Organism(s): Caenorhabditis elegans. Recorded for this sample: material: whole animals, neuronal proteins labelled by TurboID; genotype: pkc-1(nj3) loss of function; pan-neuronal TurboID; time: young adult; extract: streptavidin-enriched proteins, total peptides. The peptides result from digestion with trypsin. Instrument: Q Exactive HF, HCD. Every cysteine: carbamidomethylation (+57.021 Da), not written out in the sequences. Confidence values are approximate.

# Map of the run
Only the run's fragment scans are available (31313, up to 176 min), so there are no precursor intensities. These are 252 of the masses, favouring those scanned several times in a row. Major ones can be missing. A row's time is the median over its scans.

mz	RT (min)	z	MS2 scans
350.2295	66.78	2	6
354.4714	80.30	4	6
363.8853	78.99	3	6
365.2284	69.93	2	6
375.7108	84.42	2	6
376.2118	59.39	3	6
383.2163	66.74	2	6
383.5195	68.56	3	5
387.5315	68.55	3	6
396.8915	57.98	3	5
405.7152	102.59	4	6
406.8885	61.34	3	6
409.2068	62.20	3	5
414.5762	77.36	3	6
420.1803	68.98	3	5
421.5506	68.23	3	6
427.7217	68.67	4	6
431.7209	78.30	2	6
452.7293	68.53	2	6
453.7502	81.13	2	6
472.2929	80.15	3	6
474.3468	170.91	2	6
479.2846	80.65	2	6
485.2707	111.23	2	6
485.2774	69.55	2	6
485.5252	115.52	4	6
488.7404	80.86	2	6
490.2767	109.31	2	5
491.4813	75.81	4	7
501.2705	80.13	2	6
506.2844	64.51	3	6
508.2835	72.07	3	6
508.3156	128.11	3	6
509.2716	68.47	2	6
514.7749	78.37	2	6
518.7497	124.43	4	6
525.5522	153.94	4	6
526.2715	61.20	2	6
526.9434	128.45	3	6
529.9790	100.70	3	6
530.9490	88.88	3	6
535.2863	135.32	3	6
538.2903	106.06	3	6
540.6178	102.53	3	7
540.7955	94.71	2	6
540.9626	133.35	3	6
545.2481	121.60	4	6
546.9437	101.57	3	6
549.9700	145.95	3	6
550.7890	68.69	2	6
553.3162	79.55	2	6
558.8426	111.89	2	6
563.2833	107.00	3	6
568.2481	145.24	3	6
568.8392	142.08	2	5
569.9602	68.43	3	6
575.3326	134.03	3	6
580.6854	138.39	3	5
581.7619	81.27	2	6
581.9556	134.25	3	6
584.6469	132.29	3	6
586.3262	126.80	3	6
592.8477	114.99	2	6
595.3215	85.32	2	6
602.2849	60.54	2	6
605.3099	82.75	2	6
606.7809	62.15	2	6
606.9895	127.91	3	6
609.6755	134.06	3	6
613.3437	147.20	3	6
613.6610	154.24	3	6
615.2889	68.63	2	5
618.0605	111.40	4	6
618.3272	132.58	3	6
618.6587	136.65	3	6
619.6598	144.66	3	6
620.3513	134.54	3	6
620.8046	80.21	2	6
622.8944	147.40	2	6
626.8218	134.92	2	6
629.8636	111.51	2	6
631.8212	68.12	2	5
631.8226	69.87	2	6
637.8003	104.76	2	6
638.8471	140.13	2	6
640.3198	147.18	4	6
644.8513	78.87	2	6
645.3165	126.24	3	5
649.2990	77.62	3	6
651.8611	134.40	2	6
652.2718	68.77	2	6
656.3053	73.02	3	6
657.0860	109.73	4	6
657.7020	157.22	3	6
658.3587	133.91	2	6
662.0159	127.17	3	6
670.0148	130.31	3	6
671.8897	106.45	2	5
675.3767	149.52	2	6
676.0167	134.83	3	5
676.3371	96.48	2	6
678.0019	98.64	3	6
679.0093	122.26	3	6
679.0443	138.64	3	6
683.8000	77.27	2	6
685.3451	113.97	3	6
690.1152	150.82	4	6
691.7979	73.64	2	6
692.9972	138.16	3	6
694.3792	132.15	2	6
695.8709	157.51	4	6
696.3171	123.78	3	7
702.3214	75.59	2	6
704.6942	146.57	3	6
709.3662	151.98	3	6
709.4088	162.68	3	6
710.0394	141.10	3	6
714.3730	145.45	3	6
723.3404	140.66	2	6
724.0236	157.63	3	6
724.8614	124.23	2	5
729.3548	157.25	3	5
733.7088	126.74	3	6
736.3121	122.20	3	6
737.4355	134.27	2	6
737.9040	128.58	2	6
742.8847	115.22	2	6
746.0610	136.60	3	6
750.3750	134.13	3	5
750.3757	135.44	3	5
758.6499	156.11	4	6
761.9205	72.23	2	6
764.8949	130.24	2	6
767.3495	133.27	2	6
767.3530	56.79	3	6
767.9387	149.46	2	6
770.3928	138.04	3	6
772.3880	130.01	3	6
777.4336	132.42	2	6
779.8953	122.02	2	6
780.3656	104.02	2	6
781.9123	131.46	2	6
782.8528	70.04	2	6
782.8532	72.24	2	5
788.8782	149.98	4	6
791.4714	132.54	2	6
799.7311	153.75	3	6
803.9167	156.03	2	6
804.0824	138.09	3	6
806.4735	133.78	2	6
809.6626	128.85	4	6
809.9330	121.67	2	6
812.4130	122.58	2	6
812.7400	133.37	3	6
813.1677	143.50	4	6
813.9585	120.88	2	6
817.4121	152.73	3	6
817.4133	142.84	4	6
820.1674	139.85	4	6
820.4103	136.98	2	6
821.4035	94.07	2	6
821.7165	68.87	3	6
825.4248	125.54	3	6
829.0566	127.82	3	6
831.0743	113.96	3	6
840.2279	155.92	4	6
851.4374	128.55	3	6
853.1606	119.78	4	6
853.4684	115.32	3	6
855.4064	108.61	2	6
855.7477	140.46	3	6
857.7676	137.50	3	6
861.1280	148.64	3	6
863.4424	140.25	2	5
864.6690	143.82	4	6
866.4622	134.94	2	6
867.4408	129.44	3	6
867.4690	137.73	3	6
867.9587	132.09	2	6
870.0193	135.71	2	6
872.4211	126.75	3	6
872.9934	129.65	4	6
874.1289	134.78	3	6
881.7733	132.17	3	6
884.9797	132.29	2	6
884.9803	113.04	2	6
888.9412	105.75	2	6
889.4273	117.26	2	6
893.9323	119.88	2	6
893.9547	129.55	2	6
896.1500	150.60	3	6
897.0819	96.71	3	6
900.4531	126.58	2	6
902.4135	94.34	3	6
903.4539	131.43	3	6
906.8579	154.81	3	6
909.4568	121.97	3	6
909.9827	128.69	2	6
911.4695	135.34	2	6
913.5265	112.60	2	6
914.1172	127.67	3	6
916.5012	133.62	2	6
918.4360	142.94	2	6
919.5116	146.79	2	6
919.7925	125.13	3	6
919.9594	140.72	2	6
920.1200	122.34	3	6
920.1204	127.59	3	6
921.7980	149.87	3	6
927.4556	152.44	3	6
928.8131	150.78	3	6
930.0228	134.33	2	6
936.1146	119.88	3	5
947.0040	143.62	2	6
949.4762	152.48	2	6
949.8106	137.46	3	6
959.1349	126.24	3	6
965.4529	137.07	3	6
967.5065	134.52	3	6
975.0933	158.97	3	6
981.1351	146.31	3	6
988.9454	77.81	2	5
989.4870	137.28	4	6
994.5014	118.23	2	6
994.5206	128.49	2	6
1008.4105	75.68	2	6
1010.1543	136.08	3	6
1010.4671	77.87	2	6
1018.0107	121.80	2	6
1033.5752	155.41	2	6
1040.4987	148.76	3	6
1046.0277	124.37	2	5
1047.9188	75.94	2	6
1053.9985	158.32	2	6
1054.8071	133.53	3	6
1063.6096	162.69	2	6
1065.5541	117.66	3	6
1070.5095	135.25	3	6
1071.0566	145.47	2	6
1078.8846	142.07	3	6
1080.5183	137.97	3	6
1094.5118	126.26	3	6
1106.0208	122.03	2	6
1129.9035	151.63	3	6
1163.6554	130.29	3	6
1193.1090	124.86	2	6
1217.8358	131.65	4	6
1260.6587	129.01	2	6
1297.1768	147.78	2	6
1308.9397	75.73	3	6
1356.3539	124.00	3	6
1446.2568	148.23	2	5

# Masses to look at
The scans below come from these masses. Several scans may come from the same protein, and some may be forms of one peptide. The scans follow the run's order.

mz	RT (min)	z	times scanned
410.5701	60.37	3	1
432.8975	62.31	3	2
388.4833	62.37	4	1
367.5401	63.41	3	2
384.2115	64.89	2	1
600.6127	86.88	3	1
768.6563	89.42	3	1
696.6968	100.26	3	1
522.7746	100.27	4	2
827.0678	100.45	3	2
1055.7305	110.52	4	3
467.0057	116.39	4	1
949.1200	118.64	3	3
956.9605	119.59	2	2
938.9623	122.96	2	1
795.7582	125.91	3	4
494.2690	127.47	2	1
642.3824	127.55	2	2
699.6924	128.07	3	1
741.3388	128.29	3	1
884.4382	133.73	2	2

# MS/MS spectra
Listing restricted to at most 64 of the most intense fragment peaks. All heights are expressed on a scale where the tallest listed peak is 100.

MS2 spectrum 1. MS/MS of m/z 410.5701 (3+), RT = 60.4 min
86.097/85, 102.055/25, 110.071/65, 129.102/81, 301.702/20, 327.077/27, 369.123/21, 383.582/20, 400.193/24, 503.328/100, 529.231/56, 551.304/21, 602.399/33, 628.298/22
Proposed sequence: RNEEVVSIRK - 0.90
From: Importin subunit alpha-3 (ima-3, Q19969)
Fragment ions: L/I immonium (86.097), E immonium (102.055), y1-H2O (129.102), y5++ (301.702), b3 (400.193), y4 (503.328), b4 (529.231), y5 (602.399), b5 (628.298)

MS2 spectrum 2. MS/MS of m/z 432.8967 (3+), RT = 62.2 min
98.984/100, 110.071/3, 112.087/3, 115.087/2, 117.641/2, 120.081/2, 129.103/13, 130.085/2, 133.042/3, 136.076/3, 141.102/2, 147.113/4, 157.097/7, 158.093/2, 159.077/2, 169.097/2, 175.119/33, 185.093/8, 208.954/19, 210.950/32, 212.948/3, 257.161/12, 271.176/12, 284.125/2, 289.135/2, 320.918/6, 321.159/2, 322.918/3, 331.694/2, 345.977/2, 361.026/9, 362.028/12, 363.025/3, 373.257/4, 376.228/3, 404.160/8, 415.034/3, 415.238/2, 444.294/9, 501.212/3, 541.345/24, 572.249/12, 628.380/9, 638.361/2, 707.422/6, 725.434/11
Proposed sequence: CKDPAPSPAVVR - 0.99
From: Importin subunit alpha-3 (ima-3, Q19969)
Fragment ions: R-NH3 immonium (112.087), a1 (133.042), y1-NH3 (158.093), y1 (175.119), y2-NH3 (257.161), y5++ (271.176), int(DPA) (284.125), b2 (289.135), y3 (373.257), b3 (404.160), y4 (444.294), b4 (501.212), y5 (541.345), b5 (572.249), y6 (628.380), y7-H2O (707.422), y7 (725.434)

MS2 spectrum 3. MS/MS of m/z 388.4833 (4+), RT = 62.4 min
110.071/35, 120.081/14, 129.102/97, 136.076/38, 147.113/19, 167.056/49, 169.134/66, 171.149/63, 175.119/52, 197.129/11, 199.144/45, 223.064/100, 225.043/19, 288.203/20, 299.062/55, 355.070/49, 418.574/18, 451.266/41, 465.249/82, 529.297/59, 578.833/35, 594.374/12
Proposed sequence: VVVPVKPTATGGNRR - 0.90
From: Homeobox protein cut-like ceh-44 (ceh-44, Q9BL02)
Fragment ions: a2 (171.149), y1 (175.119), b2 (199.144), y12+++ (418.574), y9++ (465.249), y10++ (529.297), y11++ (578.833)

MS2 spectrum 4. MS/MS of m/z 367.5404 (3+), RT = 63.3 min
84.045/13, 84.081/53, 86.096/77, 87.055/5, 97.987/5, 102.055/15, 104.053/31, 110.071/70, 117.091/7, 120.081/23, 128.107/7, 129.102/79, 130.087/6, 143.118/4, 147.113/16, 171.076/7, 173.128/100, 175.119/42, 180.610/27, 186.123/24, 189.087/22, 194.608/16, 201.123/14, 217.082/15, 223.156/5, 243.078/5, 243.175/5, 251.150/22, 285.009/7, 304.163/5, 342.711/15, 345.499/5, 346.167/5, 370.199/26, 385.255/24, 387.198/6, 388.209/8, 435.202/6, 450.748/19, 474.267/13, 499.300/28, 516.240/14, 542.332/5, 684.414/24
Proposed sequence: SISEGKNPLR - 0.99
From: SUMO-activating enzyme subunit aos-1 (aos-1, Q17820)
Fragment ions: E-H2O immonium (84.045), K-NH3 immonium (84.081), L/I immonium (86.096), N immonium (87.055), E immonium (102.055), a2 (173.128), y1 (175.119), b2 (201.123), y6++ (342.711), y3 (385.255), y8++ (450.748), y4 (499.300), y6 (684.414)

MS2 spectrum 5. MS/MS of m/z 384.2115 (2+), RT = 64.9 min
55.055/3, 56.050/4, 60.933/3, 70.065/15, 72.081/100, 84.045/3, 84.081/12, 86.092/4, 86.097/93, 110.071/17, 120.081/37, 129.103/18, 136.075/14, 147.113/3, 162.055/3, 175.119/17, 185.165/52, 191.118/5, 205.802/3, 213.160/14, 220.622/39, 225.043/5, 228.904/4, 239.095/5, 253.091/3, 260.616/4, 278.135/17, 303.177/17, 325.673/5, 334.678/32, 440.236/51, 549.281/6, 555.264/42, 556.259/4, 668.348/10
Proposed sequence: VIHADGR - 0.60; alternatively VIHDAGR - 0.05; alternatively other - 0.35
From: Serine/threonine-protein kinase WNK (wnk-1, X5M5N0), if the peptide is right
Fragment ions for the leading candidate: V immonium (72.081), L/I immonium (86.097), H immonium (110.071), y1 (175.119), a2 (185.165), b2 (213.160), y5++ (278.135), y6-H2O++ (325.673), y6++ (334.678), y5 (555.264), y6 (668.348)

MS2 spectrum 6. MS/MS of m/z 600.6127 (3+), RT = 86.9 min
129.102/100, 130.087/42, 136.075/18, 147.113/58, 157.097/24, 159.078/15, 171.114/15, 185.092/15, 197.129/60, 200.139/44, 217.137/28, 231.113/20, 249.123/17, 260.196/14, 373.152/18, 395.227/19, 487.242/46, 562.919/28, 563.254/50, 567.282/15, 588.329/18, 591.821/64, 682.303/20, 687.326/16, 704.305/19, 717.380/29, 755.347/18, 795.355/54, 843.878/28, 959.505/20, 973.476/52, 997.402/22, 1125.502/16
Proposed sequence: IPSETFKDAEDGDTFK - 0.90
From: Dystroglycan 1 (dgn-1, Q22629)
Fragment ions: y1-H2O (129.102), y1-NH3 (130.087), y1 (147.113), y3 (395.227), y15+++ (562.919), y10++ (563.254), y5 (567.282), y6 (682.303), y12++ (687.326), y14++ (795.355), y15++ (843.878), y9 (997.402), y10 (1125.502)

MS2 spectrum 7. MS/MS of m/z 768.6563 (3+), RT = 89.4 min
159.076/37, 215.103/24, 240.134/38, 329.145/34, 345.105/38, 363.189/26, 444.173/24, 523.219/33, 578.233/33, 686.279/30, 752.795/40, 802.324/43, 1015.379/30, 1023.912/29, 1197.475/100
Proposed sequence: GTVDNDVVCFGHDTTYCTDK - 0.90
From: Aspartic protease 3 (asp-3, P55956)
Fragment ions: b2 (159.076), int(VD) (215.103), b3-H2O (240.134), int(VDN) (329.145), int(DND) (345.105), y3 (363.189), int(VDND) (444.173), y4 (523.219), y5 (686.279), y12++ (752.795), y13++ (802.324), y17-NH3++ (1015.379), y17++ (1023.912), y10 (1197.475)

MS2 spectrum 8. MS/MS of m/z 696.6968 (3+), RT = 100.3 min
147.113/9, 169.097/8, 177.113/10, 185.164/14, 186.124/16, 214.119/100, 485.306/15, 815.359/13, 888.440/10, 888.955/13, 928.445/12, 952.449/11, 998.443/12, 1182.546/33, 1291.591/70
Proposed sequence: VNVSGVKIPEHINDEYFK - 0.90
From: Large ribosomal subunit protein eL6 (rpl-6, P47991)
Fragment ions: y1 (147.113), a2 (186.124), b2 (214.119), y6 (815.359), y15++ (888.440), b16-H2O++ (888.955), y7 (928.445), y10 (1291.591)

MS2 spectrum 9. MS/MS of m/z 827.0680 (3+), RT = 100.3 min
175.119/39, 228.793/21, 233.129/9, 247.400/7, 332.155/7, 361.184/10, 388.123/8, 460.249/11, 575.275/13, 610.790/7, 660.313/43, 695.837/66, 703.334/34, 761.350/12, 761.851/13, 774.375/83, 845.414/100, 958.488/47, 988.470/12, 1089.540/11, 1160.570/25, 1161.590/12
Proposed sequence: VKADRDESSPYAAMLAAQDVADR - 0.99
From: Small ribosomal subunit protein uS11 (rps-14, P48150)
Fragment ions: y1 (175.119), y3 (361.184), y4 (460.249), y5 (575.275), b12++ (660.313), b13++ (695.837), y6 (703.334), b14++ (761.350), b14++ 13C (761.851), y7 (774.375), y8 (845.414), y9 (958.488), b9 (988.470), y10 (1089.540), y11 (1160.570)

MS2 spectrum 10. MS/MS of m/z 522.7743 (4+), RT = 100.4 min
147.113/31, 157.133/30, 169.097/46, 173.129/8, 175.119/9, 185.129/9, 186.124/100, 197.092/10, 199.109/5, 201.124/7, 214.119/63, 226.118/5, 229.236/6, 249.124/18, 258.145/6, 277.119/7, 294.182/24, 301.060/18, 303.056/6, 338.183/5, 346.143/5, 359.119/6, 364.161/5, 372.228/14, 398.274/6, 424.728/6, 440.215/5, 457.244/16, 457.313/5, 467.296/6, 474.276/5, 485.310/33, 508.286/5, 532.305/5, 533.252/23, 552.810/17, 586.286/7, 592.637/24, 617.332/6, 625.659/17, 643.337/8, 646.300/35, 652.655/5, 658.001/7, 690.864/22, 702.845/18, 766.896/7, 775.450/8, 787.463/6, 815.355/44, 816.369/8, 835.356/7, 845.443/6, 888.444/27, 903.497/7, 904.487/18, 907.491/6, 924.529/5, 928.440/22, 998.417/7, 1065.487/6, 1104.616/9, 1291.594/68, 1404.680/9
Same neutral mass as scan 8, in a different charge state and at about the same time. Shared peaks include scan 8's b2, y1, y6, y7, y10 and y15++.
Proposed sequence: VNVSGVKIPEHINDEYFK - 0.99
From: Large ribosomal subunit protein eL6 (rpl-6, P47991)
Fragment ions: y1 (147.113), a2 (186.124), b2-NH3 (197.092), b2 (214.119), y2 (294.182), int(NDE) (359.119), int(PEH) (364.161), int(GVKI) (398.274), b5-NH3 (440.215), b5 (457.244), y8++ (533.252), y4 (586.286), y15+++ (592.637), y16+++ (625.659), y10++ (646.300), y11++ (702.845), y12++ (766.896), y6 (815.355), y15++ (888.444), y7 (928.440), y8 (1065.487), y10 (1291.594), y11 (1404.680)

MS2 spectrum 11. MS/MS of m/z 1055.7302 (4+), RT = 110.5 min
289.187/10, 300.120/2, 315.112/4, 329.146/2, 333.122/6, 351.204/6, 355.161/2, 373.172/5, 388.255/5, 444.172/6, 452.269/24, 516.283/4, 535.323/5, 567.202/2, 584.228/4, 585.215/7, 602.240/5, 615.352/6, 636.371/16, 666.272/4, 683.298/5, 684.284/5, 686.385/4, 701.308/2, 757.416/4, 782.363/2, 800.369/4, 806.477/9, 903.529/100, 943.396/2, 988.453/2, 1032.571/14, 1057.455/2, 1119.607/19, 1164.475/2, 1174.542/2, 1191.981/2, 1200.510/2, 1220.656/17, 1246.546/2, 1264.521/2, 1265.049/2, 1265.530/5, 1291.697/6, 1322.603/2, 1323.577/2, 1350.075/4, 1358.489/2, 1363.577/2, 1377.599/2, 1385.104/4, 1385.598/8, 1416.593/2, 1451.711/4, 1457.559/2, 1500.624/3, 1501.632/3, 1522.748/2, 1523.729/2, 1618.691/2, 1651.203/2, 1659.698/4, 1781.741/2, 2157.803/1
Proposed sequence: GTVDNDVVCFGHDTTYCTDKNQGLACATSEPGITFVAAK - 0.99
From: Aspartic protease 3 (asp-3, P55956)
Fragment ions: y3 (289.187), int(CAT-H2O) (315.112), int(VDN) (329.146), int(CAT) (333.122), b4-H2O (355.161), b4 (373.172), y4 (388.255), int(VDND) (444.172), y9++ (452.269), int(PGITF) (516.283), y5 (535.323), b6-H2O (584.228), b6-NH3 (585.215), b6 (602.240), int(PGITFV) (615.352), y6 (636.371), b7-H2O (683.298), b7-NH3 (684.284), b7 (701.308), b8-H2O (782.363), b8 (800.369), y8 (806.477), y9 (903.529), b9-NH3 (943.396), y10 (1032.571), y11 (1119.607), b21-NH3++ (1191.981), b21++ (1200.510), y12 (1220.656), b22++ (1264.521), y13 (1291.697), b25++ (1385.104), b25++ 13C (1385.598), b13 (1416.593), y14 (1451.711), b27++ (1500.624), y15 (1522.748), b15 (1618.691), b16 (1781.741)

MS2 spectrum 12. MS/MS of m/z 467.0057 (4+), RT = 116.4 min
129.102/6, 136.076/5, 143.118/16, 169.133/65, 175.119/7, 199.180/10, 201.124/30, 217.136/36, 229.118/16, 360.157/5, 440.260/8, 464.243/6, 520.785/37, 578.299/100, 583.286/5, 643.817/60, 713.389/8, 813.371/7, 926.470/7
Proposed sequence: DLKLENILLDEEGHVK - 0.90
From: Putative ribosomal protein S6 kinase alpha-2 (rskn-2, Q18846)
Fragment ions: y1-H2O (129.102), a2 (201.124), b2 (229.118), y4 (440.260), b6 (713.389), y7 (813.371), y8 (926.470)

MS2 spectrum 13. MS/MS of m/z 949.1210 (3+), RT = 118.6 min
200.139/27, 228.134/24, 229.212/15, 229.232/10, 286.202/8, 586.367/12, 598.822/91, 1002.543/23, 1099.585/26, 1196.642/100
Proposed sequence: NINTQIEDDSETSTTPPGPFDANLLR - 0.60; alternatively other - 0.40
From: Importin subunit alpha-3 (ima-3, Q19969), if the peptide is right
Fragment ions: a2 (200.139), b2 (228.134), y5 (586.367), y11++ (598.822), y9 (1002.543), y10 (1099.585), y11 (1196.642)

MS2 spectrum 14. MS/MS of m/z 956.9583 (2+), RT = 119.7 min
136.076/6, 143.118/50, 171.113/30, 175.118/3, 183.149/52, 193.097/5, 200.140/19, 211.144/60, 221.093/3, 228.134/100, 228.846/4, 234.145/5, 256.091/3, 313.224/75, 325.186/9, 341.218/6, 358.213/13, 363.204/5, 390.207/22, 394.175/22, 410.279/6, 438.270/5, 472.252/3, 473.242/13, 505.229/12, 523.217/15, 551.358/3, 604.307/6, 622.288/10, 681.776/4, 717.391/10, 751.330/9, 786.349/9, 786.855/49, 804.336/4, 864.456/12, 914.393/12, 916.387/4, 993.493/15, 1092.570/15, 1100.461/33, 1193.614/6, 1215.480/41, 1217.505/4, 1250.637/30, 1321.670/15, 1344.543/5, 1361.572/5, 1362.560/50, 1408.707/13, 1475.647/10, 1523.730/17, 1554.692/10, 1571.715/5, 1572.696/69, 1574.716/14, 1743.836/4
Proposed sequence: IGGIPLFN[+0.9840]GEYEVECSK - 0.90
From: Aspartic protease 3 (asp-3, P55956)
Fragment ions: Y immonium (136.076), a2 (143.118), b2 (171.113), int(IP-CO) (183.149), a3 (200.140), int(IP) (211.144), b3 (228.134), y2 (234.145), a4 (313.224), int(GGIP) (325.186), b4 (341.218), int(PLF) (358.213), y3 (394.175), a5 (410.279), b5 (438.270), int(PLFN[+0.9840]) (473.242), y4 (523.217), b6 (551.358), y5 (622.288), y11++ (681.776), y6 (751.330), y13++ (786.855), y7 (914.393), y9 (1100.461), y10 (1215.480), y11-H2O (1344.543), y11 (1362.560), y12 (1475.647), y13-H2O (1554.692), y13 (1572.696)

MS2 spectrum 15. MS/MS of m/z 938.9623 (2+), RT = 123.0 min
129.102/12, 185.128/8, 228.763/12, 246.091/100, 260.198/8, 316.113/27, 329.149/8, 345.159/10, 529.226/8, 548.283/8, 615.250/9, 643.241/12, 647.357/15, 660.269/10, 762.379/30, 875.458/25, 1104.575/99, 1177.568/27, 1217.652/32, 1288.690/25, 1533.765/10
Proposed sequence: MNVDEAITQLDMQQLK - 0.99
From: Large ribosomal subunit protein uL22m (mrpl-22, Q9XX18)
Fragment ions: y1-H2O (129.102), int(AI) (185.128), b2 (246.091), y2 (260.198), int(DEA) (316.113), b3 (345.159), b6-NH3 (643.241), y5 (647.357), b6 (660.269), y6 (762.379), y7 (875.458), y9 (1104.575), y10 (1217.652), y11 (1288.690)

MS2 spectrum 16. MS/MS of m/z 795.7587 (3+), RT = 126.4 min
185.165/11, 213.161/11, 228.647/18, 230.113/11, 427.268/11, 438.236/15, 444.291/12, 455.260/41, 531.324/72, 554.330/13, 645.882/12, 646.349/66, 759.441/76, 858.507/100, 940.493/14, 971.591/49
Proposed sequence: AVGNIVTGTDEQTQLVLDSGVLR - 0.90
From: Importin subunit alpha-3 (ima-3, Q19969)
Fragment ions: int(IV-CO) (185.165), int(IV) (213.161), int(QT) (230.113), y4-NH3 (427.268), b5-NH3 (438.236), y4 (444.291), b5 (455.260), y5 (531.324), b6 (554.330), y6 (646.349), y7 (759.441), y8 (858.507), y9 (971.591)

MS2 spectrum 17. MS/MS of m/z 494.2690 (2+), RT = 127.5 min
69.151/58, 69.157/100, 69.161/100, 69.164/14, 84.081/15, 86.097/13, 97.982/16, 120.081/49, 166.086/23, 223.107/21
Proposed sequence: KFSAFLAGF - 0.90
From: Bis(5'-nucleosyl)-tetraphosphatase [asymmetrical] (ndx-4, Q9U2M7)
Fragment ions: K-NH3 immonium (84.081), L/I immonium (86.097), F immonium (120.081), y1 (166.086), y2 (223.107)

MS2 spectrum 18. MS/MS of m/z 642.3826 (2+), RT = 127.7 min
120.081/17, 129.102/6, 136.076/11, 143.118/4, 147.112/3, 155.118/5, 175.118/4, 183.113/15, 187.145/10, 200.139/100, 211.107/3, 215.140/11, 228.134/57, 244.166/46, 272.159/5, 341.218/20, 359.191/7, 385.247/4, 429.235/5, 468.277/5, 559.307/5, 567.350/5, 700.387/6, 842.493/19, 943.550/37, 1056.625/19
Proposed sequence: NLITGLLTVDPK - 0.99
From: Putative ribosomal protein S6 kinase alpha-2 (rskn-2, Q18846)
Fragment ions: y1-H2O (129.102), y1 (147.112), int(IT-CO) (187.145), a2 (200.139), b2-NH3 (211.107), int(IT) (215.140), b2 (228.134), y2 (244.166), int(ITG) (272.159), b3 (341.218), y3 (359.191), int(LITG) (385.247), int(LTVD) (429.235), y5 (559.307), y8 (842.493), y9 (943.550), y10 (1056.625)

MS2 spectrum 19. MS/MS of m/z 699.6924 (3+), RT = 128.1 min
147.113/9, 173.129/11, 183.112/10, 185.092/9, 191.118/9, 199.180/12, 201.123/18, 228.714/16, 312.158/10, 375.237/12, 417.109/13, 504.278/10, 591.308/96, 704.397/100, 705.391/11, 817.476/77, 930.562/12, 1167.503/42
Proposed sequence: LSEYNDKEGMILLSELSR - 0.90
From: Eukaryotic translation initiation factor 2 subunit 1 (eif-2alpha, Q9BKU3)
Fragment ions: a2 (173.129), b2-H2O (183.112), b2 (201.123), b3-H2O (312.158), y3 (375.237), y4 (504.278), y5 (591.308), y6 (704.397), y7 (817.476), y8 (930.562), b10 (1167.503)

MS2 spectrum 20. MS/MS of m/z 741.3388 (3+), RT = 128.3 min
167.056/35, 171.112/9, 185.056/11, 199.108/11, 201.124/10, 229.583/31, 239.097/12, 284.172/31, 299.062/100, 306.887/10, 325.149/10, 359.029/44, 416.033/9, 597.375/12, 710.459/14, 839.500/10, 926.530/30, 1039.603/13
Proposed sequence: DDPTCFDNSMLSELTLVHK - 0.90
From: adenosine deaminase (adah-1, H2KYI5)
Fragment ions: y2 (284.172), y5 (597.375), y6 (710.459), y7 (839.500), y8 (926.530), y9 (1039.603)

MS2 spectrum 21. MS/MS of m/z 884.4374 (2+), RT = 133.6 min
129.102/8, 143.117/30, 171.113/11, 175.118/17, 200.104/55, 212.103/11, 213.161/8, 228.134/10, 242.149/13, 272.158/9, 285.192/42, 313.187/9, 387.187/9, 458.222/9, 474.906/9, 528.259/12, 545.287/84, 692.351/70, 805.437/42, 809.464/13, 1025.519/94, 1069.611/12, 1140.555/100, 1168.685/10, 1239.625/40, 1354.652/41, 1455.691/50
Proposed sequence: AAGLTDVDGYIFPCLR - 0.99
From: LYSozyme (lys-4, Q20964)
Fragment ions: int(GL-CO) (143.117), int(GL) (171.113), y1 (175.118), b3 (200.104), int(AGL) (242.149), a4 (285.192), b4 (313.187), int(GLTD) (387.187), y4-NH3 (528.259), y4 (545.287), y5 (692.351), y6 (805.437), y8 (1025.519), y9 (1140.555), y10 (1239.625), y11 (1354.652), y12 (1455.691)

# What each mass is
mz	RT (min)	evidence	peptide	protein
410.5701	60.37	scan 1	RNEEVVSIRK	ima-3
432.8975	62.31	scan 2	CKDPAPSPAVVR	ima-3
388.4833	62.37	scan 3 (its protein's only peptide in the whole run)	VVVPVKPTATGGNRR	ceh-44 (rests on one peptide)
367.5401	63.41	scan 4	SISEGKNPLR	aos-1
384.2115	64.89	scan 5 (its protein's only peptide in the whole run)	VIHADGR (uncertain)	wnk-1, if the peptide is right (rests on one peptide)
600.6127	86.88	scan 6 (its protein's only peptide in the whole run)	IPSETFKDAEDGDTFK	dgn-1 (rests on one peptide)
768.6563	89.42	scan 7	GTVDNDVVCFGHDTTYCTDK	asp-3
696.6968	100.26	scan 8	VNVSGVKIPEHINDEYFK	rpl-6
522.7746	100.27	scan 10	VNVSGVKIPEHINDEYFK	rpl-6
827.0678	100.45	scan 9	VKADRDESSPYAAMLAAQDVADR	rps-14
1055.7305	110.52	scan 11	GTVDNDVVCFGHDTTYCTDKNQGLACATSEPGITFVAAK	asp-3
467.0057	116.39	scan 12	DLKLENILLDEEGHVK	rskn-2
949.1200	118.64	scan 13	NINTQIEDDSETSTTPPGPFDANLLR (uncertain)	ima-3, if the peptide is right
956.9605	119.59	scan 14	IGGIPLFN[+0.9840]GEYEVECSK	asp-3
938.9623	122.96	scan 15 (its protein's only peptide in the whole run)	MNVDEAITQLDMQQLK	mrpl-22 (rests on one peptide)
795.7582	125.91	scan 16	AVGNIVTGTDEQTQLVLDSGVLR	ima-3
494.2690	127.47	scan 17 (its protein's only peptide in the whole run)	KFSAFLAGF	ndx-4 (rests on one peptide)
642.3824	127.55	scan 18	NLITGLLTVDPK	rskn-2
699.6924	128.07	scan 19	LSEYNDKEGMILLSELSR	eif-2alpha
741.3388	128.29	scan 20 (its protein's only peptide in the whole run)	DDPTCFDNSMLSELTLVHK	adah-1 (rests on one peptide)
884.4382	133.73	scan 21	AAGLTDVDGYIFPCLR	lys-4

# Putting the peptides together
- Scans 1, 2 and 16: 3 peptides of Importin subunit alpha-3 (ima-3, Q19969). These scans cover residues 22-31, 223-234 and 300-322 of its 514 residues. Scan 13 may belong here too.
- Scans 7, 11 and 14: 3 peptides of Aspartic protease 3 (asp-3, P55956). These scans cover residues 139-177 and 299-315 of its 398 residues.
- Scans 12 and 18: 2 peptides of Putative ribosomal protein S6 kinase alpha-2 (rskn-2, Q18846). These scans cover residues 145-160 and 628-639 of its 772 residues.